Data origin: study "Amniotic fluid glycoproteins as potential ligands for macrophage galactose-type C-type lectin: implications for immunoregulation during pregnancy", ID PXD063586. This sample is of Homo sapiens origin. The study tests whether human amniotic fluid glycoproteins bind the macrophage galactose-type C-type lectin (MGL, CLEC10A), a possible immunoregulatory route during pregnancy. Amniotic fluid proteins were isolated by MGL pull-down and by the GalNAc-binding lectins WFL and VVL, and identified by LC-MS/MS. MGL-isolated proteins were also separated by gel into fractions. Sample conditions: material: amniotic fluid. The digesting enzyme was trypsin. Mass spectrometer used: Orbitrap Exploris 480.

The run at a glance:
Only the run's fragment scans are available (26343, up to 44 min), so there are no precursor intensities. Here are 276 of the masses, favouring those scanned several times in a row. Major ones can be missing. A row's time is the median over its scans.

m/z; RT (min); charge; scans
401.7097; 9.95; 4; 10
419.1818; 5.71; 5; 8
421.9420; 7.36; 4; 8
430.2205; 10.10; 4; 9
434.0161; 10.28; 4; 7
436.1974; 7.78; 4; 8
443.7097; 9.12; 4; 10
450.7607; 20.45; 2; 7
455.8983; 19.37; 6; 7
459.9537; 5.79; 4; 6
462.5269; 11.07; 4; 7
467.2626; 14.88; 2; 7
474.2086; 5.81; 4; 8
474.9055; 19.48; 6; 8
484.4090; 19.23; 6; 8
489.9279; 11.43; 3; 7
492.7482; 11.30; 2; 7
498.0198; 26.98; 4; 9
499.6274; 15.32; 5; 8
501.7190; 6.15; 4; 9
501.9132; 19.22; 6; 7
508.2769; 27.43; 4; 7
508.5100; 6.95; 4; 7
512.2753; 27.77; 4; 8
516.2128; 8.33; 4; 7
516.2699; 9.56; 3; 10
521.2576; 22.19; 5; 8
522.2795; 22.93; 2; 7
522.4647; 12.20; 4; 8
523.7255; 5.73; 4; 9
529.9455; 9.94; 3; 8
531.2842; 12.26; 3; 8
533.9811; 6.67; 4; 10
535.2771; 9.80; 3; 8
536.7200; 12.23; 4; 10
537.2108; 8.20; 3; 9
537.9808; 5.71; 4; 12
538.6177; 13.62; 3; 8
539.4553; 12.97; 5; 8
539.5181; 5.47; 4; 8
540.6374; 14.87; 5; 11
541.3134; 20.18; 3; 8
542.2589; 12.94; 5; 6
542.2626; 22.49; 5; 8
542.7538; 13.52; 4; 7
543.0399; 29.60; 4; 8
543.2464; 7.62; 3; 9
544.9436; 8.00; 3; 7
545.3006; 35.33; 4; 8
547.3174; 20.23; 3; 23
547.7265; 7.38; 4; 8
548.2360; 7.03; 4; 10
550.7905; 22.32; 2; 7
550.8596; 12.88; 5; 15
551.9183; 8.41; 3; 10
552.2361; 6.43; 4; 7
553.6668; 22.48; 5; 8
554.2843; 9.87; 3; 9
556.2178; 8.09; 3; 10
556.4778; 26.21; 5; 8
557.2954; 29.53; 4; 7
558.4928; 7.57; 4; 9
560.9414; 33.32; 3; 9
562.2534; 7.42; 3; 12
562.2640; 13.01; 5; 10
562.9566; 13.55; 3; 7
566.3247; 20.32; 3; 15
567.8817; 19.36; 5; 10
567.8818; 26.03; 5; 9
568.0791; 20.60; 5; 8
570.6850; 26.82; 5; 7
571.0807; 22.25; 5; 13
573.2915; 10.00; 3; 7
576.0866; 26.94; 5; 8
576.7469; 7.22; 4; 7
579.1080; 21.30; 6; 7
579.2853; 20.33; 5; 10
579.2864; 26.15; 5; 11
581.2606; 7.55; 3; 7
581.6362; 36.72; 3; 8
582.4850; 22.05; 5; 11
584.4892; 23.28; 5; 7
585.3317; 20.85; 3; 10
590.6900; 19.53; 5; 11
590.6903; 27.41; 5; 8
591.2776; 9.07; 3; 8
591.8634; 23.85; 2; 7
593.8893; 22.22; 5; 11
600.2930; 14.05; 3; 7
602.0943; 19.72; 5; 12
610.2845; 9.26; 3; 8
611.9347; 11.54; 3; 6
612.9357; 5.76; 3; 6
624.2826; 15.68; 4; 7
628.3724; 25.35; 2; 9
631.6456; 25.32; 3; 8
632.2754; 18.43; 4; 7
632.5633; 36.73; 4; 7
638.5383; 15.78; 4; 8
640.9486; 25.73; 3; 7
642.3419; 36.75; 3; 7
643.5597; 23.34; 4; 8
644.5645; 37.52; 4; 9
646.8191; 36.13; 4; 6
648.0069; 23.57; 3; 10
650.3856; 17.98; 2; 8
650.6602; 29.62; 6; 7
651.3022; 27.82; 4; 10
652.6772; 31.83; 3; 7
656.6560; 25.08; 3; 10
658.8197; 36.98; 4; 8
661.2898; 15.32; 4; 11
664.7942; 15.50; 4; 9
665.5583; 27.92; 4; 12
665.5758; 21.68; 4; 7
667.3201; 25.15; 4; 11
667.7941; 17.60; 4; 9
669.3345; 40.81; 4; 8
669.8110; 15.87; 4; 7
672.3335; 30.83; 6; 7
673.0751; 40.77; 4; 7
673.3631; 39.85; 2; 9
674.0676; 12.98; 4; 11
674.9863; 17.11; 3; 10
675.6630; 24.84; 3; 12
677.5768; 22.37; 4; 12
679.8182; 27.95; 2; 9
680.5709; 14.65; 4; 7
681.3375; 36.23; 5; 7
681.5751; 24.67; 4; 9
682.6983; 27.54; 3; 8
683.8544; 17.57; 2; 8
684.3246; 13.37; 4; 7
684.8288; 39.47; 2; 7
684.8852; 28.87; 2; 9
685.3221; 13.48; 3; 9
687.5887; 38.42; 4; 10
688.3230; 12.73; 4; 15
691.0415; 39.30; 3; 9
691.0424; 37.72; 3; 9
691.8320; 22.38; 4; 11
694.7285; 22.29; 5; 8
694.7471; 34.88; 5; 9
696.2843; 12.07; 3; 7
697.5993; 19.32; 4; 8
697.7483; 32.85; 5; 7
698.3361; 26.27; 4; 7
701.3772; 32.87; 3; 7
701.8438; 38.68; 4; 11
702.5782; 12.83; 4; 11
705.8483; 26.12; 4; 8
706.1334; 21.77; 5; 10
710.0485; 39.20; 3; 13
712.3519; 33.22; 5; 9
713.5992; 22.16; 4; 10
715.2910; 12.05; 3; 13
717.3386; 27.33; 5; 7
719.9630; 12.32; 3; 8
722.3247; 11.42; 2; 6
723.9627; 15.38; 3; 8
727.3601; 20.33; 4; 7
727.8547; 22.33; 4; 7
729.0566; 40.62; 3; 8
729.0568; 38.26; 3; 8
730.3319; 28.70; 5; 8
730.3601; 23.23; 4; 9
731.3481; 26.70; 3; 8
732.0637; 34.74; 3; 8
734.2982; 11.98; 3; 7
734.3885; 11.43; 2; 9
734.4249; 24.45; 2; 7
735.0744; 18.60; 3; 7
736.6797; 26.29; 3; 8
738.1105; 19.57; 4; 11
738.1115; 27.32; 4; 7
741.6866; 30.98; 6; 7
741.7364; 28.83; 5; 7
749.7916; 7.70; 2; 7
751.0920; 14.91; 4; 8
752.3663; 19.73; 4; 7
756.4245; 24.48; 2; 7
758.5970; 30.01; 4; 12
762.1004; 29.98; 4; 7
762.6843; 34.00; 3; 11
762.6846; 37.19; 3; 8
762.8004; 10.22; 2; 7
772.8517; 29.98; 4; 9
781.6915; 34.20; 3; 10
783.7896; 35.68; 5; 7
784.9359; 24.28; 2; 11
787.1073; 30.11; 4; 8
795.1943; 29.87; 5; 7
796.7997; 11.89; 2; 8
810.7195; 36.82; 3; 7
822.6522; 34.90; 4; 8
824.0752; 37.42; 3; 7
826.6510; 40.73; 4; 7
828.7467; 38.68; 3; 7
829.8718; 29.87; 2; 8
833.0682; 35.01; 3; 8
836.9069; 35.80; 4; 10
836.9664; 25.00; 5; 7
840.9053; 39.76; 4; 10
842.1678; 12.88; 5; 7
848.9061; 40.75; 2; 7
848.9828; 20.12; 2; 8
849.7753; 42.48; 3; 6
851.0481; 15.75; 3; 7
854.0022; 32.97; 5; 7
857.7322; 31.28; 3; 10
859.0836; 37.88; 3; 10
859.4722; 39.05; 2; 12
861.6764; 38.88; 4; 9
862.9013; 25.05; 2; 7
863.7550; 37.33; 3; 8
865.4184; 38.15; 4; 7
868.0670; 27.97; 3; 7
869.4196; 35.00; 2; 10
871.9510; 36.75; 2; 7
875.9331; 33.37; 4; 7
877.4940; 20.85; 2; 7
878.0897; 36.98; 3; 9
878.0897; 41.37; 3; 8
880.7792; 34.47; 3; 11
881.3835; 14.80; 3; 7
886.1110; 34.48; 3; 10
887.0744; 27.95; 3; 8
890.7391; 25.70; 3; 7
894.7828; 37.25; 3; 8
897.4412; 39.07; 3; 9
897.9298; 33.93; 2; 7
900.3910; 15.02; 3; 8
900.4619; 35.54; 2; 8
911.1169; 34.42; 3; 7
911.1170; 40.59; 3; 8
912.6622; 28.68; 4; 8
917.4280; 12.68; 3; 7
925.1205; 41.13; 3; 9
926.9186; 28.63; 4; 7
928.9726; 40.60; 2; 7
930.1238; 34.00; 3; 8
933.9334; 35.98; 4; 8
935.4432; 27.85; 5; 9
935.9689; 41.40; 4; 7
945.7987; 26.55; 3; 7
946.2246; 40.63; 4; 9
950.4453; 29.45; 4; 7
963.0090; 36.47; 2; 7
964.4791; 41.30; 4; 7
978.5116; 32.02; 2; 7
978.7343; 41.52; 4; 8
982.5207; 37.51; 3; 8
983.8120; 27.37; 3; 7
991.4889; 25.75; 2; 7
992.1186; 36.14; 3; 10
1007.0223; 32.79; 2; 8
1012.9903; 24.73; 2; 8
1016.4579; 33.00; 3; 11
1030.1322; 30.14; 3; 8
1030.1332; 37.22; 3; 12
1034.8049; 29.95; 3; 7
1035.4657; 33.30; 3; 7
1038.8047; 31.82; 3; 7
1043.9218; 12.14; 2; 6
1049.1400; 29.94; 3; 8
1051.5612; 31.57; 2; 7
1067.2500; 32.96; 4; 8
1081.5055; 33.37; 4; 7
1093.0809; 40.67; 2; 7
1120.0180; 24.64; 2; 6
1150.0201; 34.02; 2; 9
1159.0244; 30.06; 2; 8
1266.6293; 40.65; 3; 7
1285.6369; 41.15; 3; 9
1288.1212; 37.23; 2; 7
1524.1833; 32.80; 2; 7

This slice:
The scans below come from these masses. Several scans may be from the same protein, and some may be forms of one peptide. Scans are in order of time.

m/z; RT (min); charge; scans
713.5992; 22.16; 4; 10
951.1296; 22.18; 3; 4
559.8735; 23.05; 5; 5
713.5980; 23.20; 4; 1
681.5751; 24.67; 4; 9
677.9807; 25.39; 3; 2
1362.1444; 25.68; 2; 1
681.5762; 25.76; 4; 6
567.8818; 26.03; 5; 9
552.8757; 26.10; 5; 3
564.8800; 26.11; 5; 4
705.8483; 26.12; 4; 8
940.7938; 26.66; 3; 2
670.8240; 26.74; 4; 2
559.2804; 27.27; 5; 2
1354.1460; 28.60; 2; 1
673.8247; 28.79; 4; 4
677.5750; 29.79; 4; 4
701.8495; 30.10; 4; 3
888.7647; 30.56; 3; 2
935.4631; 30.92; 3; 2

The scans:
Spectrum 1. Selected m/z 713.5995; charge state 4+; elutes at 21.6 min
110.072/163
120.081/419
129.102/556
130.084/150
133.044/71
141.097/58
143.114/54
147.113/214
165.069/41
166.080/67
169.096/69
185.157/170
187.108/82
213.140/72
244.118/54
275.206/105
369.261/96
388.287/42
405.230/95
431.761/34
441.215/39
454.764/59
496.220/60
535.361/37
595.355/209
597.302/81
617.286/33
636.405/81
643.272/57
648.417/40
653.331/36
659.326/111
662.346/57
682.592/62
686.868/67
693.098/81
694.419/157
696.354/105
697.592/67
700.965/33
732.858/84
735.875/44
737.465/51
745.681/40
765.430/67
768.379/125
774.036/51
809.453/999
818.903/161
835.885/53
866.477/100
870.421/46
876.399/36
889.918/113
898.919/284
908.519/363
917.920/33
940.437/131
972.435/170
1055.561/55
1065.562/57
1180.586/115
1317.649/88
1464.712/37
Peptide: LVRPEVDVM[Oxidation]C[Carbamidomethyl]TAFHDNEE[Carbamidomethyl]TFLKK - 35% or LVRPEVDVM[Oxidation]C[Carbamidomethyl]TAFHDNE[Carbamidomethyl]ETFLKK - 35%
From: Albumin (ALB, P02768), if the peptide is right
Ions assigned (best match): 147.113 = y1 | 275.206 = y2 | 535.361 = y4 | 636.405 = y5 | 1065.562 = y8 | 1180.586 = y9 | 1317.649 = y10 | 659.326 = y10(2+) | 1464.712 = y11 | 732.858 = y11(2+) | 768.379 = y12(2+) | 818.903 = y13(2+) | 898.919 = y14(2+) | 972.435 = y15(2+) | 369.261 = b3 | 595.355 = b5 | 694.419 = b6 | 809.453 = b7 | 405.230 = b7(2+) | 908.519 = b8 | 454.764 = b8(2+) | 1055.561 = b9 | 129.102 = y1-H2O | 130.084 = y1-NH3 | 889.918 = y14-H2O(2+) | 940.437 = y15-CH4SO(2+) | 110.072 = imm H | 120.081 = imm F | 133.044 = imm C(cam)

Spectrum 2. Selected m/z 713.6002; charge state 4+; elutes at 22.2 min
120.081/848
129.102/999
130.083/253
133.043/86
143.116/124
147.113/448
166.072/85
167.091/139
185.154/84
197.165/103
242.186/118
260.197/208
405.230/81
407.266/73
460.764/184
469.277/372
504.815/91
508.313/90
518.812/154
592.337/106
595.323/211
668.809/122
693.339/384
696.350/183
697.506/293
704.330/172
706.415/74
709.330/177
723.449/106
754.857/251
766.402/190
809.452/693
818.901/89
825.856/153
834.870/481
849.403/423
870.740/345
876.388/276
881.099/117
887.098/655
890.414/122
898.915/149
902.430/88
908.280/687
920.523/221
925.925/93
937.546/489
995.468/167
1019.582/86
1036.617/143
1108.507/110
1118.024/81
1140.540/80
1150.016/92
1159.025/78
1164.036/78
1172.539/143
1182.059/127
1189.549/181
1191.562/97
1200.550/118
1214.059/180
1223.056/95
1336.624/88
Peptide: LVRPEVDVM[Oxidation]C[Carbamidomethyl]TAFH[Carbamidomethyl]DNEETFLKK - 15% or LVRPEVDVM[Oxidation]C[Carbamidomethyl]TAFHDNEETFLK[Carbamidomethyl]K - 10%
From: Albumin (ALB, P02768), if the peptide is right
Ions assigned (best match): 147.113 = y1 | 818.901 = y13(2+) | 898.915 = y14(2+) | 809.452 = b7 | 405.230 = b7(2+) | 1108.507 = b18(2+) | 1159.025 = b19(2+) | 902.430 = b22(3+) | 129.102 = y1-H2O | 890.414 = y14-NH3(2+) | 1150.016 = b19-H2O(2+) | 120.081 = imm F | 133.043 = imm C(cam)

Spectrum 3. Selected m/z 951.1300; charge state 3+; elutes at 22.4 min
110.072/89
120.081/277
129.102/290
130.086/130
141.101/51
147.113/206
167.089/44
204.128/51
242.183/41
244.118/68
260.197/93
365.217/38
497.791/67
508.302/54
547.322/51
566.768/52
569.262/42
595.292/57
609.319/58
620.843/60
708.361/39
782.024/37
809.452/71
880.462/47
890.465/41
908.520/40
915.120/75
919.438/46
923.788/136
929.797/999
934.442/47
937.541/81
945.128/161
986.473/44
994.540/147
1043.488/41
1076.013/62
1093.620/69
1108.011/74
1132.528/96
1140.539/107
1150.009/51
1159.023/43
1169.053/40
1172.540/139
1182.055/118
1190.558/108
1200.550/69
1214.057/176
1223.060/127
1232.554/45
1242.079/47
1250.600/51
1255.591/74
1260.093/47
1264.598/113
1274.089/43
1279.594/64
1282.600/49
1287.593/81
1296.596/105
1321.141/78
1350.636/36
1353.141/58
Peptide: LVRPEVDVM[Oxidation]C[Carbamidomethyl]TAFH[Carbamidomethyl]DNEETFLKK - 20% or LVRPEVDVM[Oxidation]C[Carbamidomethyl]TAFHDNE[Carbamidomethyl]ETFLKK - 5% or LVRPEVDVM[Oxidation]C[Carbamidomethyl]TAFHDNEE[Carbamidomethyl]TFLKK - 5%
From: Albumin (ALB, P02768), if the peptide is right
Ions assigned (best match): 147.113 = y1 | 1242.079 = y20(2+) | 809.452 = b7 | 908.520 = b8 | 1159.023 = b19(2+) | 1232.554 = b20(2+) | 1353.141 = b22(2+) | 129.102 = y1-H2O | 130.086 = y1-NH3 | 1150.009 = b19-H2O(2+) | 929.797 = precursor-CH4SO(3+) | 945.128 = precursor-H2O(3+) | 110.072 = imm H | 120.081 = imm F

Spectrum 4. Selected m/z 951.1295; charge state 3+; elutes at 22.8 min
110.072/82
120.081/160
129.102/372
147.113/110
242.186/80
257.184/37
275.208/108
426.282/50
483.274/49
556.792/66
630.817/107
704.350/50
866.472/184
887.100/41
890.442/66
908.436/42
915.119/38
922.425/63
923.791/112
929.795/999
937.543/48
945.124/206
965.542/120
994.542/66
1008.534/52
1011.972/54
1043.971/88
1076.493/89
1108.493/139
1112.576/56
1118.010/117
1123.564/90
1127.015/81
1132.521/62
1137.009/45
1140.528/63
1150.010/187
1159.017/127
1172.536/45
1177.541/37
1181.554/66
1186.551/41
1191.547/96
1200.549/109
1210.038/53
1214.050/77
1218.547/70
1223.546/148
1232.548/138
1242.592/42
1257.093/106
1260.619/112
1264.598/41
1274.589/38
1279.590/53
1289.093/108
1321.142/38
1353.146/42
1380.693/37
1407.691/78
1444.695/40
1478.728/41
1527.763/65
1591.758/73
Peptide: [Carbamidomethyl]-LVRPEVDVM[Oxidation]C[Carbamidomethyl]TAFHDNEETFLKK - 45%
From: Albumin (ALB, P02768), if the peptide is right
Ions assigned: 147.113 = y1 | 275.208 = y2 | 1008.534 = y8 | 1123.564 = y9 | 1260.619 = y10 | 630.817 = y10(2+) | 1407.691 = y11 | 704.350 = y11(2+) | 1478.728 = y12 | 426.282 = b3 | 866.472 = b7 | 965.542 = b8 | 483.274 = b8(2+) | 1112.576 = b9 | 556.792 = b9(2+) | 1444.695 = b12 | 1591.758 = b13 | 922.425 = b15(2+) | 1043.971 = b17(2+) | 1108.493 = b18(2+) | 1159.017 = b19(2+) | 1232.548 = b20(2+) | 1289.093 = b21(2+) | 1353.146 = b22(2+) | 129.102 = y1-H2O | 1380.693 = b12-CH4SO | 1527.763 = b13-CH4SO | 1150.010 = b19-H2O(2+) | 1223.546 = b20-H2O(2+) | 242.186 = a2 | 937.543 = a8 | 929.795 = precursor-CH4SO(3+) | 945.124 = precursor-H2O(3+) | 110.072 = imm H | 120.081 = imm F

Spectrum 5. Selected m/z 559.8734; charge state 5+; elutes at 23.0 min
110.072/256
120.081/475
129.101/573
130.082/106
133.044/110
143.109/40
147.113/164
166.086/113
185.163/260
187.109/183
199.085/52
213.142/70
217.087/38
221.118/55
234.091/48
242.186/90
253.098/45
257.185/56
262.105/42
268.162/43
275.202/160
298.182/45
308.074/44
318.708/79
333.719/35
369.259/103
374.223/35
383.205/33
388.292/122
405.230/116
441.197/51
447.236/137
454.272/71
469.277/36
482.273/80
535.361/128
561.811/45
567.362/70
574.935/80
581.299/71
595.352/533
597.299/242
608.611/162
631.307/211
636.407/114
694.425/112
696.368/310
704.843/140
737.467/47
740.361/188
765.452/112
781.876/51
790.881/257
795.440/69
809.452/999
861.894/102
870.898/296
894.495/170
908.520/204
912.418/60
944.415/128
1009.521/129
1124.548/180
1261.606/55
Peptide: LVRPEVDVM[Oxidation]C[Carbamidomethyl]TAFHDN[Deamidated]EETFLKK - 99%
From: Albumin (ALB, P02768)
Ions assigned: 147.113 = y1 | 388.292 = y3 | 535.361 = y4 | 636.407 = y5 | 318.708 = y5(2+) | 765.452 = y6 | 894.495 = y7 | 1009.521 = y8 | 1124.548 = y9 | 1261.606 = y10 | 631.307 = y10(2+) | 704.843 = y11(2+) | 740.361 = y12(2+) | 790.881 = y13(2+) | 870.898 = y14(2+) | 944.415 = y15(2+) | 369.259 = b3 | 595.352 = b5 | 298.182 = b5(2+) | 694.425 = b6 | 809.452 = b7 | 405.230 = b7(2+) | 908.520 = b8 | 129.101 = y1-H2O | 374.223 = y6-H2O(2+) | 781.876 = y13-H2O(2+) | 861.894 = y14-H2O(2+) | 912.418 = y15-CH4SO(2+) | 185.163 = a2 | 567.362 = a5 | 242.186 = internal LK | 308.074 = internal M[Oxidation]C[Carbamidomethyl] | 383.205 = internal RPE | 441.197 = internal PEVD | 482.273 = internal VRPE | 110.072 = imm H | 120.081 = imm F | 133.044 = imm C(cam)

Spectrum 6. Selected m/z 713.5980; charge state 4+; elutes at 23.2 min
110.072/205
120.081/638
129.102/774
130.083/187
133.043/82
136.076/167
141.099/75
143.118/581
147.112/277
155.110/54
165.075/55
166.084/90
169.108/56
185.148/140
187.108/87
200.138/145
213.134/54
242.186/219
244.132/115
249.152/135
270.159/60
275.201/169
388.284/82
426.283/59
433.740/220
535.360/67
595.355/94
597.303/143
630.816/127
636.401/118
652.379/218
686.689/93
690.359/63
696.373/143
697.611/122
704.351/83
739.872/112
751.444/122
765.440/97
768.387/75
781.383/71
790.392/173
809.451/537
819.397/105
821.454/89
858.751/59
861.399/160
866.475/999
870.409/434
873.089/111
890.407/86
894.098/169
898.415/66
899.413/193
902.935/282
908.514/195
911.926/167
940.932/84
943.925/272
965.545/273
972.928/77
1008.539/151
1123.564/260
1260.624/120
Peptide: [Carbamidomethyl]-LVRPEVDVM[Oxidation]C[Carbamidomethyl]TAFHDNEETFLKK - 55%
From: Albumin (ALB, P02768), if the peptide is right
Ions assigned: 147.112 = y1 | 535.360 = y4 | 1008.539 = y8 | 1123.564 = y9 | 1260.624 = y10 | 630.816 = y10(2+) | 704.351 = y11(2+) | 739.872 = y12(2+) | 790.392 = y13(2+) | 870.409 = y14(2+) | 943.925 = y15(2+) | 861.399 = y21(3+) | 426.283 = b3 | 652.379 = b5 | 751.444 = b6 | 866.475 = b7 | 433.740 = b7(2+) | 965.545 = b8 | 129.102 = y1-H2O | 781.383 = y13-H2O(2+) | 911.926 = y15-CH4SO(2+) | 143.118 = a1 | 242.186 = a2 | 110.072 = imm H | 120.081 = imm F | 133.043 = imm C(cam)

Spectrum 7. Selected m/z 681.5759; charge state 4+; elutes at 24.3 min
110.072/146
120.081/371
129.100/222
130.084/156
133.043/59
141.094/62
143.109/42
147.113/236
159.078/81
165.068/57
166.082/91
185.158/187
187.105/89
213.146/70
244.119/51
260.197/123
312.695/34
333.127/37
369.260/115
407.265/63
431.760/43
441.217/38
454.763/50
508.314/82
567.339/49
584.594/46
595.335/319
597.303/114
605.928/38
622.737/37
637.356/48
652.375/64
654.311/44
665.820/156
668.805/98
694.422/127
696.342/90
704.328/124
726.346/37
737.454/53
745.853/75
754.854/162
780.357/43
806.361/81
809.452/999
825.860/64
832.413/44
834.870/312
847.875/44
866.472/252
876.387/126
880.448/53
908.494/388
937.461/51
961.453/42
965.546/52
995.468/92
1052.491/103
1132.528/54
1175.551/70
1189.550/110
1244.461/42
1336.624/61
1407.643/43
Peptide: LVRPEVDVM[Oxidation]C[Carbamidomethyl]TAFH[Carbamidomethyl]DNEETFLK - 45% or LVRPEVDVM[Oxidation]C[Carbamidomethyl]TAFHDNE[Carbamidomethyl]ETFLK - 20% or LVRPEVDVM[Oxidation]C[Carbamidomethyl]TAFHD[Carbamidomethyl]NEETFLK - 10%
From: Albumin (ALB, P02768), if the peptide is right
Ions assigned (best match): 147.113 = y1 | 260.197 = y2 | 407.265 = y3 | 508.314 = y4 | 637.356 = y5 | 880.448 = y7 | 995.468 = y8 | 1189.550 = y9 | 1336.624 = y10 | 668.805 = y10(2+) | 1407.643 = y11 | 704.328 = y11(2+) | 754.854 = y12(2+) | 834.870 = y13(2+) | 605.928 = y14(3+) | 369.260 = b3 | 694.422 = b6 | 809.452 = b7 | 454.763 = b8(2+) | 129.100 = y1-H2O | 130.084 = y1-NH3 | 745.853 = y12-H2O(2+) | 825.860 = y13-H2O(2+) | 110.072 = imm H | 120.081 = imm F | 133.043 = imm C(cam)

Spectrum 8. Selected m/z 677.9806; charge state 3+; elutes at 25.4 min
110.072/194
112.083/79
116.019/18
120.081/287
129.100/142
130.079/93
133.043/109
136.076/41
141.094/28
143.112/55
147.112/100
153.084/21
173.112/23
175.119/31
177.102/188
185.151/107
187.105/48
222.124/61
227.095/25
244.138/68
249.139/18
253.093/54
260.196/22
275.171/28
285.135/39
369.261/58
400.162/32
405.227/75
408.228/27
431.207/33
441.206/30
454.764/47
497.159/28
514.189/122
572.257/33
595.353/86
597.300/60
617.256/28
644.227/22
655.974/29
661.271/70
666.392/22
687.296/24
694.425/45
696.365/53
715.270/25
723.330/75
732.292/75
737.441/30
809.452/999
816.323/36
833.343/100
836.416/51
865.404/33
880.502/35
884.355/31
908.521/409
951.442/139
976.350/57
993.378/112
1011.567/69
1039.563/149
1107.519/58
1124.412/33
Against scan 5, the neutral mass is about 763.41 Da lighter. The peaks in common include scan 5's b3, b5, b6, b7, b7(2+) and b8.
Peptide: LVRPEVDVMC[Carbamidomethyl]TAFHDNE - 99%
From: Albumin (ALB, P02768)
Ions assigned: 514.189 = y4 | 732.292 = y6 | 833.343 = y7 | 993.378 = y8 | 1124.412 = y9 | 369.261 = b3 | 595.353 = b5 | 694.425 = b6 | 809.452 = b7 | 405.227 = b7(2+) | 908.521 = b8 | 454.764 = b8(2+) | 1039.563 = b9 | 497.159 = y4-NH3 | 644.227 = y5-NH3 | 715.270 = y6-NH3 | 816.323 = y7-NH3 | 976.350 = y8-NH3 | 1011.567 = a9 | 253.093 = internal HD | 285.135 = internal FH | 400.162 = internal FHD | 110.072 = imm H | 120.081 = imm F | 133.043 = imm C(cam)

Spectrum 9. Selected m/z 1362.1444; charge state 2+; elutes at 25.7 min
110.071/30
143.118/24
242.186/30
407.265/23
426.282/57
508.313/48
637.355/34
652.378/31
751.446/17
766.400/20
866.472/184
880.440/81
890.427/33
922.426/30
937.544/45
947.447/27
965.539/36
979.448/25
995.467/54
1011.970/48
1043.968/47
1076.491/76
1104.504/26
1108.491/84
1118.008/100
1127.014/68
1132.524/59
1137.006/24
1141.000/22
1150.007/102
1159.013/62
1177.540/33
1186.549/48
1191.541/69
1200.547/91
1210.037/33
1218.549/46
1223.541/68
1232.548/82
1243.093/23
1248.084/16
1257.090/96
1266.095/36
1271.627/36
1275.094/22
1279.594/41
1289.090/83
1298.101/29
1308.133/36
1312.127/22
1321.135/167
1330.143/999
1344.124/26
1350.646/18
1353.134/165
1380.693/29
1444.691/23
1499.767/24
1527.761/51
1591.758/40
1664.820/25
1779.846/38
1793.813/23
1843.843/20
Peptide: [Carbamidomethyl]-LVRPEVDVM[Oxidation]C[Carbamidomethyl]TAFHDNEETFLK - 55%
From: Albumin (ALB, P02768), if the peptide is right
Ions assigned: 407.265 = y3 | 508.313 = y4 | 637.355 = y5 | 766.400 = y6 | 880.440 = y7 | 995.467 = y8 | 1132.524 = y9 | 1279.594 = y10 | 426.282 = b3 | 652.378 = b5 | 751.446 = b6 | 866.472 = b7 | 965.539 = b8 | 1444.691 = b12 | 1591.758 = b13 | 1843.843 = b15 | 922.426 = b15(2+) | 979.448 = b16(2+) | 1043.968 = b17(2+) | 1108.491 = b18(2+) | 1159.013 = b19(2+) | 1232.548 = b20(2+) | 1289.090 = b21(2+) | 1793.813 = y15-CH4SO | 1141.000 = y19-NH3(2+) | 1218.549 = y20-H2O(2+) | 1380.693 = b12-CH4SO | 1527.761 = b13-CH4SO | 1664.820 = b14-CH4SO | 1779.846 = b15-CH4SO | 1150.007 = b19-H2O(2+) | 1223.541 = b20-H2O(2+) | 143.118 = a1 | 242.186 = a2 | 937.544 = a8 | 1330.143 = precursor-CH4SO(2+) | 1353.134 = precursor-H2O(2+) | 110.071 = imm H

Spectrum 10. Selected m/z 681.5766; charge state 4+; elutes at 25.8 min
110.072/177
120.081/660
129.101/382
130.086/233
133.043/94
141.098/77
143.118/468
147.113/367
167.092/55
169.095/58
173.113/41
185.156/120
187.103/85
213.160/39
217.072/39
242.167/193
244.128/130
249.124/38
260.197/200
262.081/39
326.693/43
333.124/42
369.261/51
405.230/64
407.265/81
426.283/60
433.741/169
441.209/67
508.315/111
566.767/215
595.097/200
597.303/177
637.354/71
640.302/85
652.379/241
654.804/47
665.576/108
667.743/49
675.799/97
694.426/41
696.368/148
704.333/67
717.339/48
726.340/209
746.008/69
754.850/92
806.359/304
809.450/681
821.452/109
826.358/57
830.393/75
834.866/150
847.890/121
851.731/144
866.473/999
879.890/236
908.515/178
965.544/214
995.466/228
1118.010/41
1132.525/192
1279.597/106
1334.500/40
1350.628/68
Peptide: LVRPE[Carbamidomethyl]VDVM[Oxidation]C[Carbamidomethyl]TAFHDNEETFLK - 45% or [Carbamidomethyl]-LVRPEVDVM[Oxidation]C[Carbamidomethyl]TAFHDNEETFLK - 25%
From: Albumin (ALB, P02768), if the peptide is right
Ions assigned (best match): 147.113 = y1 | 260.197 = y2 | 407.265 = y3 | 508.315 = y4 | 637.354 = y5 | 995.466 = y8 | 1132.525 = y9 | 566.767 = y9(2+) | 1279.597 = y10 | 640.302 = y10(2+) | 1350.628 = y11 | 726.340 = y12(2+) | 806.359 = y13(2+) | 213.160 = b2 | 369.261 = b3 | 652.379 = b5 | 326.693 = b5(2+) | 866.473 = b7 | 433.741 = b7(2+) | 965.544 = b8 | 129.101 = y1-H2O | 130.086 = y1-NH3 | 717.339 = y12-H2O(2+) | 665.576 = precursor-CH4SO(4+) | 249.124 = internal TF | 333.124 = internal C[Carbamidomethyl]TA | 110.072 = imm H | 120.081 = imm F | 133.043 = imm C(cam)

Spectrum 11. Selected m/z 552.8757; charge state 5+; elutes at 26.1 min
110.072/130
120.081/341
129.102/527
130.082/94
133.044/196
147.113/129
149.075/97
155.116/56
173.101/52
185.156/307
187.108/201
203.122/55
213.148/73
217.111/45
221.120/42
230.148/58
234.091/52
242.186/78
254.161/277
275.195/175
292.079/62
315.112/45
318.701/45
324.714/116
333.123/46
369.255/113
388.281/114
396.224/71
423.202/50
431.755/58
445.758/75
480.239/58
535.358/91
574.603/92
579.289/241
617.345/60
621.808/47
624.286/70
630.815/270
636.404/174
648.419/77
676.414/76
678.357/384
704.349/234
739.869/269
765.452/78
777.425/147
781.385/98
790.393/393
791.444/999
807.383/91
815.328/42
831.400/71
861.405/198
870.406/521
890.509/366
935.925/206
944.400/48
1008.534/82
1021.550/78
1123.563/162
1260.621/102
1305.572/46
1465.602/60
Compared with scan 5, the neutral mass is about 34.99 Da lighter. Recurring here: scan 5's y1, y4, y5 and y6.
Peptide: LVRPE[Dehydrated]VDVMC[Carbamidomethyl]TAFHDNEETFLKK - 70% or LVRPEVD[Dehydrated]VMC[Carbamidomethyl]TAFHDNEETFLKK - 15%
From: Albumin (ALB, P02768)
Ions assigned (best match): 147.113 = y1 | 535.358 = y4 | 636.404 = y5 | 765.452 = y6 | 1008.534 = y8 | 1123.563 = y9 | 1260.621 = y10 | 630.815 = y10(2+) | 704.349 = y11(2+) | 739.869 = y12(2+) | 790.393 = y13(2+) | 870.406 = y14(2+) | 935.925 = y15(2+) | 624.286 = y15(3+) | 676.414 = b6 | 791.444 = b7 | 396.224 = b7(2+) | 890.509 = b8 | 445.758 = b8(2+) | 1021.550 = b9 | 129.102 = y1-H2O | 621.808 = y10-H2O(2+) | 781.385 = y13-H2O(2+) | 861.405 = y14-H2O(2+) | 648.419 = a6 | 242.186 = internal LK | 254.161 = internal RP | 292.079 = internal MC[Carbamidomethyl] | 315.112 = internal C[Carbamidomethyl]TA-H2O | 333.123 = internal C[Carbamidomethyl]TA | 110.072 = imm H | 120.081 = imm F | 133.044 = imm C(cam)

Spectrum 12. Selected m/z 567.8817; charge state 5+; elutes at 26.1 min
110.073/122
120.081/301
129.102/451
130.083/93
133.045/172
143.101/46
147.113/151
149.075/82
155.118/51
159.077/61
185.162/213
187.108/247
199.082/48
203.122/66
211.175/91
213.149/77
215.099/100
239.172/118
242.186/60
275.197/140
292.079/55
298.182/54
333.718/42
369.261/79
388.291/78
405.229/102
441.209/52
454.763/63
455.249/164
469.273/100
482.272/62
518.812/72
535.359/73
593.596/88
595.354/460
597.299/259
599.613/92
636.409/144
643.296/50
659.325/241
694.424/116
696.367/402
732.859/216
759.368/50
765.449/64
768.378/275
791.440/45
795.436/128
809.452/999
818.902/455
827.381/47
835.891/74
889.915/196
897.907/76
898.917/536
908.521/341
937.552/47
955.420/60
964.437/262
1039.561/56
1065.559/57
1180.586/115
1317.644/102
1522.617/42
Relative to scan 8, the neutral mass is about 803.45 Da heavier. Shared peaks include scan 8's b3, b5, b6, b7, b7(2+), b8, b8(2+) and b9. Moved by the same mass: that scan's y4 to 1317.644 (y10 here).
Peptide: LVRPEVDVMC[Carbamidomethyl]TAFHDNE[Carbamidomethyl]ETFLKK - 65%
From: Albumin (ALB, P02768), if the peptide is right
Ions assigned: 147.113 = y1 | 388.291 = y3 | 535.359 = y4 | 636.409 = y5 | 765.449 = y6 | 1065.559 = y8 | 1180.586 = y9 | 1317.644 = y10 | 659.325 = y10(2+) | 732.859 = y11(2+) | 768.378 = y12(2+) | 818.902 = y13(2+) | 898.917 = y14(2+) | 599.613 = y14(3+) | 964.437 = y15(2+) | 643.296 = y15(3+) | 369.261 = b3 | 595.354 = b5 | 298.182 = b5(2+) | 694.424 = b6 | 809.452 = b7 | 405.229 = b7(2+) | 908.521 = b8 | 454.763 = b8(2+) | 1039.561 = b9 | 129.102 = y1-H2O | 759.368 = y12-H2O(2+) | 889.915 = y14-H2O(2+) | 791.440 = b7-H2O | 242.186 = internal LK | 292.079 = internal MC[Carbamidomethyl] | 482.272 = internal VRPE | 110.073 = imm H | 120.081 = imm F | 133.045 = imm C(cam)

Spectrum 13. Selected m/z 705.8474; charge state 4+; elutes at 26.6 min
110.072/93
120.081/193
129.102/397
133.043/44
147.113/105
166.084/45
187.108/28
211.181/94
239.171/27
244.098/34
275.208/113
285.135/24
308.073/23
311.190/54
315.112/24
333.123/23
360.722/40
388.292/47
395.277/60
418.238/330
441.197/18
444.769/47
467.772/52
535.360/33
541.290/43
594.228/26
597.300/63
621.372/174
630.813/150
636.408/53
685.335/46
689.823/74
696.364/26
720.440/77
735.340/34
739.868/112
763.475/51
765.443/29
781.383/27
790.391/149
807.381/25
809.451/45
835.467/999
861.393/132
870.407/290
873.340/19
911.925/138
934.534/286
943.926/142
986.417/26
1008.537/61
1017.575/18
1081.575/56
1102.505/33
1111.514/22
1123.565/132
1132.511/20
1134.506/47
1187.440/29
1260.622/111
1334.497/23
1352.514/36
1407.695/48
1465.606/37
Relative to scan 5, the neutral mass is about 25.03 Da heavier. Recurring here: scan 5's y1, y3, y4 and y5.
Peptide: [Delta:H(2)C(2)]-LVRPEVDVM[Oxidation]C[Carbamidomethyl]TAFHDNEETFLKK - 85%
From: Albumin (ALB, P02768)
Ions assigned: 147.113 = y1 | 275.208 = y2 | 388.292 = y3 | 535.360 = y4 | 636.408 = y5 | 1008.537 = y8 | 1123.565 = y9 | 1260.622 = y10 | 630.813 = y10(2+) | 1407.695 = y11 | 739.868 = y12(2+) | 790.391 = y13(2+) | 870.407 = y14(2+) | 943.926 = y15(2+) | 395.277 = b3 | 621.372 = b5 | 311.190 = b5(2+) | 720.440 = b6 | 360.722 = b6(2+) | 835.467 = b7 | 418.238 = b7(2+) | 934.534 = b8 | 467.772 = b8(2+) | 1081.575 = b9 | 541.290 = b9(2+) | 129.102 = y1-H2O | 781.383 = y13-H2O(2+) | 911.925 = y15-CH4SO(2+) | 1017.575 = b9-CH4SO | 1134.506 = b19-H2O(2+) | 211.181 = a2 | 285.135 = internal FH | 308.073 = internal M[Oxidation]C[Carbamidomethyl] | 315.112 = internal C[Carbamidomethyl]TA-H2O | 333.123 = internal C[Carbamidomethyl]TA | 441.197 = internal PEVD | 110.072 = imm H | 120.081 = imm F | 133.043 = imm C(cam)

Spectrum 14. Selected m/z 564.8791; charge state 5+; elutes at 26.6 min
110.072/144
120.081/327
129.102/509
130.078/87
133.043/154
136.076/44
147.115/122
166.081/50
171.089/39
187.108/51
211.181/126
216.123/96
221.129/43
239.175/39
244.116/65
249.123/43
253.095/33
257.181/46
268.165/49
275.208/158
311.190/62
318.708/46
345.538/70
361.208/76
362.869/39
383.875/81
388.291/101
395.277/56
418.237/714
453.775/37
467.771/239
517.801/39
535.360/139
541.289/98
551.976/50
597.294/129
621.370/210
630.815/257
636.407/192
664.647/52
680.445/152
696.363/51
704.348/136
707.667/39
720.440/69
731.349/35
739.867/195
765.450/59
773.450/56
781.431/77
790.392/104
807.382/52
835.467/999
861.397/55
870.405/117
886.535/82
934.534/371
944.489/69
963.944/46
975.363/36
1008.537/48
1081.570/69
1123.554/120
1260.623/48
The same neutral mass as scan 13, in a different charge state and at about the same time. Shared peaks include scan 13's y5, y8, y9, y10, y10(2+), y12(2+), y13(2+) and y14(2+).
Peptide: [Delta:H(2)C(2)]-LVRPEVDVM[Oxidation]C[Carbamidomethyl]TAFHDNEETFLKK - 85%
From: Albumin (ALB, P02768)
Ions assigned: 147.115 = y1 | 275.208 = y2 | 388.291 = y3 | 535.360 = y4 | 636.407 = y5 | 318.708 = y5(2+) | 765.450 = y6 | 1008.537 = y8 | 1123.554 = y9 | 1260.623 = y10 | 630.815 = y10(2+) | 704.348 = y11(2+) | 739.867 = y12(2+) | 790.392 = y13(2+) | 870.405 = y14(2+) | 861.397 = y21(3+) | 239.175 = b2 | 395.277 = b3 | 621.370 = b5 | 311.190 = b5(2+) | 720.440 = b6 | 835.467 = b7 | 418.237 = b7(2+) | 934.534 = b8 | 467.771 = b8(2+) | 1081.570 = b9 | 541.289 = b9(2+) | 963.944 = b16(2+) | 129.102 = y1-H2O | 731.349 = y12-NH3(2+) | 211.181 = a2 | 221.129 = internal TF-CO | 249.123 = internal TF | 253.095 = internal HD | 110.072 = imm H | 120.081 = imm F | 133.043 = imm C(cam)

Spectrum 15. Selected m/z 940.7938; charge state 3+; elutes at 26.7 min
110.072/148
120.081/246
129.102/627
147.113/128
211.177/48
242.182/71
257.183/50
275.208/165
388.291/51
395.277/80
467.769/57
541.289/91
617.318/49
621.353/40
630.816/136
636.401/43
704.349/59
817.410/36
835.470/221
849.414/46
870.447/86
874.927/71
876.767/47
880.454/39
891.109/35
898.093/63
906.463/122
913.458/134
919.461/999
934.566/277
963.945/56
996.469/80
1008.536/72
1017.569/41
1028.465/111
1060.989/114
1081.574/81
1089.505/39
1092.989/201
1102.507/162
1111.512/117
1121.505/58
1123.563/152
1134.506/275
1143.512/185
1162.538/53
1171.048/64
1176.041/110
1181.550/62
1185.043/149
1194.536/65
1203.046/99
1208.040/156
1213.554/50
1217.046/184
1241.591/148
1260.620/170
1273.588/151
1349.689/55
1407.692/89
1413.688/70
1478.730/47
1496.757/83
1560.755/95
Same neutral mass as scan 14, at another charge and at about the same time. Shared peaks include scan 14's y2, y3, y5, y8, y9, y10, y10(2+) and y11(2+).
Peptide: [Delta:H(2)C(2)]-LVRPEVDVM[Oxidation]C[Carbamidomethyl]TAFHDNEETFLKK - 60%
From: Albumin (ALB, P02768), if the peptide is right
Ions assigned: 147.113 = y1 | 275.208 = y2 | 388.291 = y3 | 636.401 = y5 | 1008.536 = y8 | 1123.563 = y9 | 1260.620 = y10 | 630.816 = y10(2+) | 1407.692 = y11 | 704.349 = y11(2+) | 1478.730 = y12 | 1213.554 = y20(2+) | 395.277 = b3 | 835.470 = b7 | 467.769 = b8(2+) | 1081.574 = b9 | 541.289 = b9(2+) | 1241.591 = b10 | 1413.688 = b12 | 1560.755 = b13 | 849.414 = b14(2+) | 963.945 = b16(2+) | 1028.465 = b17(2+) | 1092.989 = b18(2+) | 1143.512 = b19(2+) | 1217.046 = b20(2+) | 1273.588 = b21(2+) | 129.102 = y1-H2O | 1181.550 = y20-CH4SO(2+) | 1017.569 = b9-CH4SO | 1349.689 = b12-CH4SO | 1496.757 = b13-CH4SO | 1134.506 = b19-H2O(2+) | 1208.040 = b20-H2O(2+) | 919.461 = precursor-CH4SO(3+) | 110.072 = imm H | 120.081 = imm F

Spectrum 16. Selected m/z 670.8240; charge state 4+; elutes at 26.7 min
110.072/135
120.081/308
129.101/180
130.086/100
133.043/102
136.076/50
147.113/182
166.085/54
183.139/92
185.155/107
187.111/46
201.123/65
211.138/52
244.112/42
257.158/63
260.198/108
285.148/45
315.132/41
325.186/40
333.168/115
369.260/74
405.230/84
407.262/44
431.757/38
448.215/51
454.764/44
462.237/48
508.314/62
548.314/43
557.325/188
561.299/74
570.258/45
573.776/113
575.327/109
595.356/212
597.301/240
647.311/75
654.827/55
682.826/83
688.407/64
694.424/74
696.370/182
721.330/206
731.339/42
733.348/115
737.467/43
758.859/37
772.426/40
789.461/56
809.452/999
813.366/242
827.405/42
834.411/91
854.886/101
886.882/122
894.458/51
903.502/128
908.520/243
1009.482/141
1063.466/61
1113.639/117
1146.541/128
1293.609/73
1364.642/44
Peptide: LVRPEVDVM[Oxidation]C[Carbamidomethyl]TAFHDNE[Methyl]ETFLK - 45% or LVRPEVDVM[Oxidation]C[Carbamidomethyl]TAFHDNEE[Methyl]TFLK - 45%
From: Albumin (ALB, P02768)
Ions assigned (best match): 147.113 = y1 | 260.198 = y2 | 407.262 = y3 | 508.314 = y4 | 894.458 = y7 | 1009.482 = y8 | 1146.541 = y9 | 573.776 = y9(2+) | 1293.609 = y10 | 647.311 = y10(2+) | 1364.642 = y11 | 682.826 = y11(2+) | 733.348 = y12(2+) | 813.366 = y13(2+) | 886.882 = y14(2+) | 369.260 = b3 | 595.356 = b5 | 694.424 = b6 | 809.452 = b7 | 405.230 = b7(2+) | 908.520 = b8 | 454.764 = b8(2+) | 129.101 = y1-H2O | 130.086 = y1-NH3 | 854.886 = y14-CH4SO(2+) | 758.859 = b13-H2O(2+) | 827.405 = b14-H2O(2+) | 654.827 = precursor-CH4SO(4+) | 110.072 = imm H | 120.081 = imm F | 133.043 = imm C(cam)

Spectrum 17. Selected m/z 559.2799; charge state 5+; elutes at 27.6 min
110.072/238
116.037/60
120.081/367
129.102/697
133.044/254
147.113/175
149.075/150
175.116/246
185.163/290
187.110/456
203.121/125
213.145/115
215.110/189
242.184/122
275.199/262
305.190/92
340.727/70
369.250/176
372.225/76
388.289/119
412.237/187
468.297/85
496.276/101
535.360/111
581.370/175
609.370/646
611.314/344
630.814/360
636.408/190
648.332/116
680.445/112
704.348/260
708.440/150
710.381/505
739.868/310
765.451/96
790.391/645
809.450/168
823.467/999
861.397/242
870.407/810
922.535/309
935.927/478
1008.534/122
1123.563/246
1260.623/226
Against scan 5, the neutral mass is about 2.97 Da lighter. Shared peaks include scan 5's y1, y3, y4, y5 and y6.
Peptide: LVRPE[Methyl]VDVMC[Carbamidomethyl]TAFHDNEETFLKK - 60% or LVR[Methyl]PEVDVMC[Carbamidomethyl]TAFHDNEETFLKK - 30%
From: Albumin (ALB, P02768)
Ions assigned (best match): 147.113 = y1 | 388.289 = y3 | 535.360 = y4 | 636.408 = y5 | 765.451 = y6 | 1008.534 = y8 | 1123.563 = y9 | 1260.623 = y10 | 630.814 = y10(2+) | 704.348 = y11(2+) | 739.868 = y12(2+) | 790.391 = y13(2+) | 870.407 = y14(2+) | 935.927 = y15(2+) | 609.370 = b5 | 305.190 = b5(2+) | 708.440 = b6 | 823.467 = b7 | 412.237 = b7(2+) | 922.535 = b8 | 129.102 = y1-H2O | 861.397 = y14-H2O(2+) | 185.163 = a2 | 680.445 = a6 | 110.072 = imm H | 120.081 = imm F | 133.044 = imm C(cam)

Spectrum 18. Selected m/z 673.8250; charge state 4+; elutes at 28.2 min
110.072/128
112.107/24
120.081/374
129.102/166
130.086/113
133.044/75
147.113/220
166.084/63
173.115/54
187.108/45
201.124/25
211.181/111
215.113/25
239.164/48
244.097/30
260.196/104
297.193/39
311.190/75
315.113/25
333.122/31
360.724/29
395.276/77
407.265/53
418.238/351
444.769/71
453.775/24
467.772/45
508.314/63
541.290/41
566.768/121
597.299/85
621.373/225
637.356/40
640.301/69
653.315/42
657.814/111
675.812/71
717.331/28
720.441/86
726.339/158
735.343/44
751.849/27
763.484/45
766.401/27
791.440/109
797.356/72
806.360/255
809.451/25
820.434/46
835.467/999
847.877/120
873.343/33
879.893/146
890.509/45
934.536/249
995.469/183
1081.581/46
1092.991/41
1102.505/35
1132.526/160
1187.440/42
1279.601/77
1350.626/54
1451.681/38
Against scan 14, this peptide measures about 128.09 Da lighter. Shared peaks include scan 14's b6, b7, b7(2+), b8, b8(2+), b9, b9(2+) and y1. Moved by the same mass: that scan's y3 to 260.196 (y2 here), y4 to 407.265 (y3 here), y5 to 508.314 (y4 here), y6 to 637.356 (y5 here), y9 to 995.469 (y8 here).
Peptide: [Delta:H(2)C(2)]-LVRPEVDVM[Oxidation]C[Carbamidomethyl]TAFHDNEETFLK - 80%
From: Albumin (ALB, P02768), if the peptide is right
Ions assigned: 147.113 = y1 | 260.196 = y2 | 407.265 = y3 | 508.314 = y4 | 637.356 = y5 | 766.401 = y6 | 995.469 = y8 | 1132.526 = y9 | 566.768 = y9(2+) | 1279.601 = y10 | 640.301 = y10(2+) | 1350.626 = y11 | 1451.681 = y12 | 726.339 = y12(2+) | 806.360 = y13(2+) | 395.276 = b3 | 621.373 = b5 | 311.190 = b5(2+) | 720.441 = b6 | 360.724 = b6(2+) | 835.467 = b7 | 418.238 = b7(2+) | 934.536 = b8 | 467.772 = b8(2+) | 1081.581 = b9 | 541.290 = b9(2+) | 1092.991 = b18(2+) | 129.102 = y1-H2O | 130.086 = y1-NH3 | 797.356 = y13-H2O(2+) | 211.181 = a2 | 315.113 = internal C[Carbamidomethyl]TA-H2O | 333.122 = internal C[Carbamidomethyl]TA | 110.072 = imm H | 120.081 = imm F | 133.044 = imm C(cam)

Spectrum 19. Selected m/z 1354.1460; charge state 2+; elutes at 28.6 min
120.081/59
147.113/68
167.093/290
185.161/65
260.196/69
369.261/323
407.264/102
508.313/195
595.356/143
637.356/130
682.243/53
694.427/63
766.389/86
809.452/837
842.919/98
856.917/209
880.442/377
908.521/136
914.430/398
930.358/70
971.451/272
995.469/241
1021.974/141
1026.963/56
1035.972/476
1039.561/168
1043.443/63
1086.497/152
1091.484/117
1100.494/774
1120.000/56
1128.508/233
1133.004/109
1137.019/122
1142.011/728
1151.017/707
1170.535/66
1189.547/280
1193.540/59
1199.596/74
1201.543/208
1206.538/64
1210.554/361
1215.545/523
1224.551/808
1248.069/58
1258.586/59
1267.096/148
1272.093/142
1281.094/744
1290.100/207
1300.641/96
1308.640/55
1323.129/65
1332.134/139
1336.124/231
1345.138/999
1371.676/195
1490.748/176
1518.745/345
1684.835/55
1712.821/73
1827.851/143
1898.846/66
Against scan 8, this peptide measures about 675.36 Da heavier. Recurring here: that scan's b3, b5, b6, b7, b8 and b9. Shifted by that mass: that scan's y4 to 1189.547 (y9 here).
Peptide: LVRPEVDVMC[Carbamidomethyl]TAFH[Carbamidomethyl]DNEETFLK - 90%
From: Albumin (ALB, P02768)
Ions assigned: 147.113 = y1 | 260.196 = y2 | 407.264 = y3 | 508.313 = y4 | 637.356 = y5 | 880.442 = y7 | 995.469 = y8 | 1189.547 = y9 | 1898.846 = y15 | 1248.069 = y20(2+) | 369.261 = b3 | 595.356 = b5 | 694.427 = b6 | 809.452 = b7 | 908.521 = b8 | 1039.561 = b9 | 1199.596 = b10 | 1300.641 = b11 | 1371.676 = b12 | 1518.745 = b13 | 1712.821 = b14 | 856.917 = b14(2+) | 1827.851 = b15 | 914.430 = b15(2+) | 971.451 = b16(2+) | 1035.972 = b17(2+) | 1100.494 = b18(2+) | 1151.017 = b19(2+) | 1224.551 = b20(2+) | 1281.094 = b21(2+) | 1026.963 = b17-H2O(2+) | 1091.484 = b18-H2O(2+) | 1142.011 = b19-H2O(2+) | 1215.545 = b20-H2O(2+) | 1272.093 = b21-H2O(2+) | 1490.748 = a13 | 1684.835 = a14 | 1345.138 = precursor-H2O(2+) | 120.081 = imm F

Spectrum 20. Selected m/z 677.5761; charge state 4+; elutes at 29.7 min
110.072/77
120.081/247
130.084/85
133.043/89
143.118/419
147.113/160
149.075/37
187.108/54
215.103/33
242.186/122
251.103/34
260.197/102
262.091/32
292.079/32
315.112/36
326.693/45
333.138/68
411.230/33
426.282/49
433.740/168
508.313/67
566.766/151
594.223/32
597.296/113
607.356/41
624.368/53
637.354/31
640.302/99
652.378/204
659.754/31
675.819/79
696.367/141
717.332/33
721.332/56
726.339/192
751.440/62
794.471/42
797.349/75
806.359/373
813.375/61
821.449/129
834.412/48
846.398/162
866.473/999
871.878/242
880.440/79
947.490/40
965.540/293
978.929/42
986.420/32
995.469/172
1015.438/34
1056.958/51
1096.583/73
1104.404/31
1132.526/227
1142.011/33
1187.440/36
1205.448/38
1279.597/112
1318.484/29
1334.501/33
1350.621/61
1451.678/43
Same neutral mass as scan 19, at another charge. A modification may sit on another residue here, which would move the fragments between the two sites. Recurring here: scan 19's y1, y2, y4, y5, y7 and y8.
Peptide: [Carbamidomethyl]-LVRPEVDVMC[Carbamidomethyl]TAFHDNEETFLK - 85%
From: Albumin (ALB, P02768)
Ions assigned: 147.113 = y1 | 260.197 = y2 | 508.313 = y4 | 637.354 = y5 | 880.440 = y7 | 995.469 = y8 | 1132.526 = y9 | 566.766 = y9(2+) | 1279.597 = y10 | 640.302 = y10(2+) | 1350.621 = y11 | 675.819 = y11(2+) | 1451.678 = y12 | 726.339 = y12(2+) | 806.359 = y13(2+) | 871.878 = y14(2+) | 978.929 = y16(2+) | 813.375 = y20(3+) | 846.398 = y21(3+) | 426.282 = b3 | 652.378 = b5 | 326.693 = b5(2+) | 751.440 = b6 | 866.473 = b7 | 433.740 = b7(2+) | 965.540 = b8 | 1096.583 = b9 | 130.084 = y1-NH3 | 717.332 = y12-H2O(2+) | 797.349 = y13-H2O(2+) | 1142.011 = b19-H2O(2+) | 143.118 = a1 | 242.186 = a2 | 187.108 = internal VD-CO | 215.103 = internal VD | 292.079 = internal MC[Carbamidomethyl] | 110.072 = imm H | 120.081 = imm F | 133.043 = imm C(cam)

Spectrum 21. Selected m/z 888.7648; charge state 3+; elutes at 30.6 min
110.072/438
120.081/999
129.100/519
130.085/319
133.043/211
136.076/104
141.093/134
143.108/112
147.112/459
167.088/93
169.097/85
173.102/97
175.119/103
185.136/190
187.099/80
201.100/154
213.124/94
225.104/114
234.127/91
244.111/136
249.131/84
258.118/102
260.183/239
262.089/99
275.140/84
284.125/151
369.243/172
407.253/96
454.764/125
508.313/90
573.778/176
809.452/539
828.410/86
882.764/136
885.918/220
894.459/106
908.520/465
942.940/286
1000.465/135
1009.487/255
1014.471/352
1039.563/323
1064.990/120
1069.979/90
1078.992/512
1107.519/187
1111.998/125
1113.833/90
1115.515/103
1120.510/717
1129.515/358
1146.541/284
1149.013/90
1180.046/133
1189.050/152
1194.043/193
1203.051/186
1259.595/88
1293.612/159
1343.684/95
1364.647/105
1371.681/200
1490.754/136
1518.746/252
Relative to scan 19, the neutral mass is about 43.00 Da lighter. Recurring here: that scan's b7, b8, b9, b12, b13, y1 and y4. Shifted by that mass, divided by the ion's charge: scan 19's b17(2+) to 1014.471, b18(2+) to 1078.992, b19(2+) to 1129.515, b20(2+) to 1203.051, b21(2+) to 1259.595.
Peptide: LVRPEVDVMC[Carbamidomethyl]TAFHDNE[Methyl]ETFLK - 80% or LVRPEVDVMC[Carbamidomethyl]TAFHDNEE[Methyl]TFLK - 10%
From: Albumin (ALB, P02768)
Ions assigned (best match): 147.112 = y1 | 508.313 = y4 | 894.459 = y7 | 1009.487 = y8 | 1146.541 = y9 | 573.778 = y9(2+) | 1293.612 = y10 | 1364.647 = y11 | 185.136 = b3(2+) | 809.452 = b7 | 908.520 = b8 | 454.764 = b8(2+) | 1039.563 = b9 | 1371.681 = b12 | 1518.746 = b13 | 828.410 = b14(2+) | 885.918 = b15(2+) | 942.940 = b16(2+) | 1014.471 = b17(2+) | 1078.992 = b18(2+) | 1129.515 = b19(2+) | 1203.051 = b20(2+) | 1259.595 = b21(2+) | 130.085 = y1-NH3 | 1069.979 = b18-H2O(2+) | 1120.510 = b19-H2O(2+) | 1194.043 = b20-H2O(2+) | 1343.684 = a12 | 1490.754 = a13 | 882.764 = precursor-H2O(3+) | 110.072 = imm H | 120.081 = imm F | 133.043 = imm C(cam)

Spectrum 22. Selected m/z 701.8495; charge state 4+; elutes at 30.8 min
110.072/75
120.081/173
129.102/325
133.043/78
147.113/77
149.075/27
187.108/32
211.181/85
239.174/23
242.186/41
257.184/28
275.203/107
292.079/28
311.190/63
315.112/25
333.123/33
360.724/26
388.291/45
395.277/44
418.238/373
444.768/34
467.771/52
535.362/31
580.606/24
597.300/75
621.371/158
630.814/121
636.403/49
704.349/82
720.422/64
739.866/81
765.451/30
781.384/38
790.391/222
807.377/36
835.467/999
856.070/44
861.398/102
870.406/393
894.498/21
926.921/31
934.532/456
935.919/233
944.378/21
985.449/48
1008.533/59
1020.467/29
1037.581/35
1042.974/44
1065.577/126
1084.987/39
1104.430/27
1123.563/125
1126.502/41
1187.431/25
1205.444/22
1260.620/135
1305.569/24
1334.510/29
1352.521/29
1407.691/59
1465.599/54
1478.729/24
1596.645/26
Relative to scan 14, the neutral mass is about 15.99 Da lighter. Shared peaks include that scan's y8, y9, y10, y10(2+), y11(2+), y12(2+), y13(2+) and y14(2+). Moved by the same mass, divided by the ion's charge: scan 14's b9 to 1065.577, y21(3+) to 856.070.
Peptide: [Delta:H(2)C(2)]-LVRPEVDVMC[Carbamidomethyl]TAFHDNEETFLKK - 80%
From: Albumin (ALB, P02768), if the peptide is right
Ions assigned: 147.113 = y1 | 388.291 = y3 | 535.362 = y4 | 636.403 = y5 | 765.451 = y6 | 894.498 = y7 | 1008.533 = y8 | 1123.563 = y9 | 1260.620 = y10 | 630.814 = y10(2+) | 1407.691 = y11 | 704.349 = y11(2+) | 1478.729 = y12 | 739.866 = y12(2+) | 790.391 = y13(2+) | 870.406 = y14(2+) | 580.606 = y14(3+) | 935.919 = y15(2+) | 1042.974 = y17(2+) | 856.070 = y21(3+) | 239.174 = b2 | 395.277 = b3 | 621.371 = b5 | 311.190 = b5(2+) | 360.724 = b6(2+) | 835.467 = b7 | 418.238 = b7(2+) | 934.532 = b8 | 467.771 = b8(2+) | 1065.577 = b9 | 1020.467 = b17(2+) | 1084.987 = b18(2+) | 129.102 = y1-H2O | 781.384 = y13-H2O(2+) | 861.398 = y14-H2O(2+) | 926.921 = y15-H2O(2+) | 1126.502 = b19-H2O(2+) | 211.181 = a2 | 1037.581 = a9 | 242.186 = internal LK | 292.079 = internal MC[Carbamidomethyl] | 315.112 = internal C[Carbamidomethyl]TA-H2O | 333.123 = internal C[Carbamidomethyl]TA | 110.072 = imm H | 120.081 = imm F | 133.043 = imm C(cam)

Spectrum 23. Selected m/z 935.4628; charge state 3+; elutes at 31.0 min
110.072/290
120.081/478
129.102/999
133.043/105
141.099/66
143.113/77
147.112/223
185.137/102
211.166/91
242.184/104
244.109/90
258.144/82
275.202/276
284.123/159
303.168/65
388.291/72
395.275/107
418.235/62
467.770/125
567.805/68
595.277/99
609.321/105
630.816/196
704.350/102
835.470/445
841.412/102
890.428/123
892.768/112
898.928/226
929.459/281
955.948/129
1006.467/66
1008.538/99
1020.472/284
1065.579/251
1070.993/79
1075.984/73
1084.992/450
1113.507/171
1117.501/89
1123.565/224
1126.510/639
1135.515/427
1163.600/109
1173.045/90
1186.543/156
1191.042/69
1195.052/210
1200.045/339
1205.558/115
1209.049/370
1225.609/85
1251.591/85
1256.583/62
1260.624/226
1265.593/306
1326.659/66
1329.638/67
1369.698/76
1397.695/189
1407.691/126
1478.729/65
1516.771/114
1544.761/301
Peptide: [Delta:H(2)C(2)]-LVRPEVDVMC[Carbamidomethyl]TAFHDNEETFLKK - 40%
From: Albumin (ALB, P02768), if the peptide is right
Ions assigned: 147.112 = y1 | 388.291 = y3 | 1008.538 = y8 | 1123.565 = y9 | 1260.624 = y10 | 630.816 = y10(2+) | 1407.691 = y11 | 704.350 = y11(2+) | 1478.729 = y12 | 1205.558 = y20(2+) | 395.275 = b3 | 835.470 = b7 | 418.235 = b7(2+) | 467.770 = b8(2+) | 1065.579 = b9 | 1225.609 = b10 | 1326.659 = b11 | 1397.695 = b12 | 1544.761 = b13 | 841.412 = b14(2+) | 898.928 = b15(2+) | 955.948 = b16(2+) | 1020.472 = b17(2+) | 1084.992 = b18(2+) | 1135.515 = b19(2+) | 1209.049 = b20(2+) | 1265.593 = b21(2+) | 1329.638 = b22(2+) | 129.102 = y1-H2O | 1075.984 = b18-H2O(2+) | 1126.510 = b19-H2O(2+) | 1200.045 = b20-H2O(2+) | 1256.583 = b21-H2O(2+) | 1369.698 = a12 | 1516.771 = a13 | 929.459 = precursor-H2O(3+) | 242.184 = internal LK | 110.072 = imm H | 120.081 = imm F | 133.043 = imm C(cam)

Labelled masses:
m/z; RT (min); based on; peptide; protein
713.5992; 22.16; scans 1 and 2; LVRPEVDVM[Oxidation]C[Carbamidomethyl]TAFHDNEE[Carbamidomethyl]TFLKK (only a guess); ALB, if the peptide is right
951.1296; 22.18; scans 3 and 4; [Carbamidomethyl]-LVRPEVDVM[Oxidation]C[Carbamidomethyl]TAFHDNEETFLKK (only a guess); ALB, if the peptide is right
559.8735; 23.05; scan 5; LVRPEVDVM[Oxidation]C[Carbamidomethyl]TAFHDN[Deamidated]EETFLKK; ALB
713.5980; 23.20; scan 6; [Carbamidomethyl]-LVRPEVDVM[Oxidation]C[Carbamidomethyl]TAFHDNEETFLKK (uncertain); ALB, if the peptide is right
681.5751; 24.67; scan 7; LVRPEVDVM[Oxidation]C[Carbamidomethyl]TAFH[Carbamidomethyl]DNEETFLK (only a guess); ALB, if the peptide is right
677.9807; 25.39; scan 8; LVRPEVDVMC[Carbamidomethyl]TAFHDNE; ALB
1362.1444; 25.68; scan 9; [Carbamidomethyl]-LVRPEVDVM[Oxidation]C[Carbamidomethyl]TAFHDNEETFLK (uncertain); ALB, if the peptide is right
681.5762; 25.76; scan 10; LVRPE[Carbamidomethyl]VDVM[Oxidation]C[Carbamidomethyl]TAFHDNEETFLK (only a guess); ALB, if the peptide is right
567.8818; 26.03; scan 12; LVRPEVDVMC[Carbamidomethyl]TAFHDNE[Carbamidomethyl]ETFLKK (uncertain); ALB, if the peptide is right
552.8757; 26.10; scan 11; LVRPE[Dehydrated]VDVMC[Carbamidomethyl]TAFHDNEETFLKK (site uncertain); ALB
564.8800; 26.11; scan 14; [Delta:H(2)C(2)]-LVRPEVDVM[Oxidation]C[Carbamidomethyl]TAFHDNEETFLKK; ALB
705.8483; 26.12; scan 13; [Delta:H(2)C(2)]-LVRPEVDVM[Oxidation]C[Carbamidomethyl]TAFHDNEETFLKK; ALB
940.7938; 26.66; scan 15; [Delta:H(2)C(2)]-LVRPEVDVM[Oxidation]C[Carbamidomethyl]TAFHDNEETFLKK (uncertain); ALB, if the peptide is right
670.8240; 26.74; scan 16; LVRPEVDVM[Oxidation]C[Carbamidomethyl]TAFHDNE[Methyl]ETFLK (site uncertain); ALB
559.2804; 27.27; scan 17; LVRPE[Methyl]VDVMC[Carbamidomethyl]TAFHDNEETFLKK (site uncertain); ALB
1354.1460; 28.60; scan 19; LVRPEVDVMC[Carbamidomethyl]TAFH[Carbamidomethyl]DNEETFLK; ALB
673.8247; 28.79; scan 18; [Delta:H(2)C(2)]-LVRPEVDVM[Oxidation]C[Carbamidomethyl]TAFHDNEETFLK (uncertain); ALB, if the peptide is right
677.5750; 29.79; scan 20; [Carbamidomethyl]-LVRPEVDVMC[Carbamidomethyl]TAFHDNEETFLK; ALB
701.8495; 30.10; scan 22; [Delta:H(2)C(2)]-LVRPEVDVMC[Carbamidomethyl]TAFHDNEETFLKK (uncertain); ALB, if the peptide is right
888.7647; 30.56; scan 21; LVRPEVDVMC[Carbamidomethyl]TAFHDNE[Methyl]ETFLK (site uncertain); ALB
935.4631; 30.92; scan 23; [Delta:H(2)C(2)]-LVRPEVDVMC[Carbamidomethyl]TAFHDNEETFLKK (only a guess); ALB, if the peptide is right

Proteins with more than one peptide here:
- Scans 5, 8, 11, 13, 14, 16, 17, 19, 20 and 21: 3 peptides of Albumin (ALB, P02768). These scans cover residues 139-161 of its 609 residues. Scans 1, 2, 3, 4, 6, 7, 9, 10, 12, 15, 18, 22 and 23 may belong here too.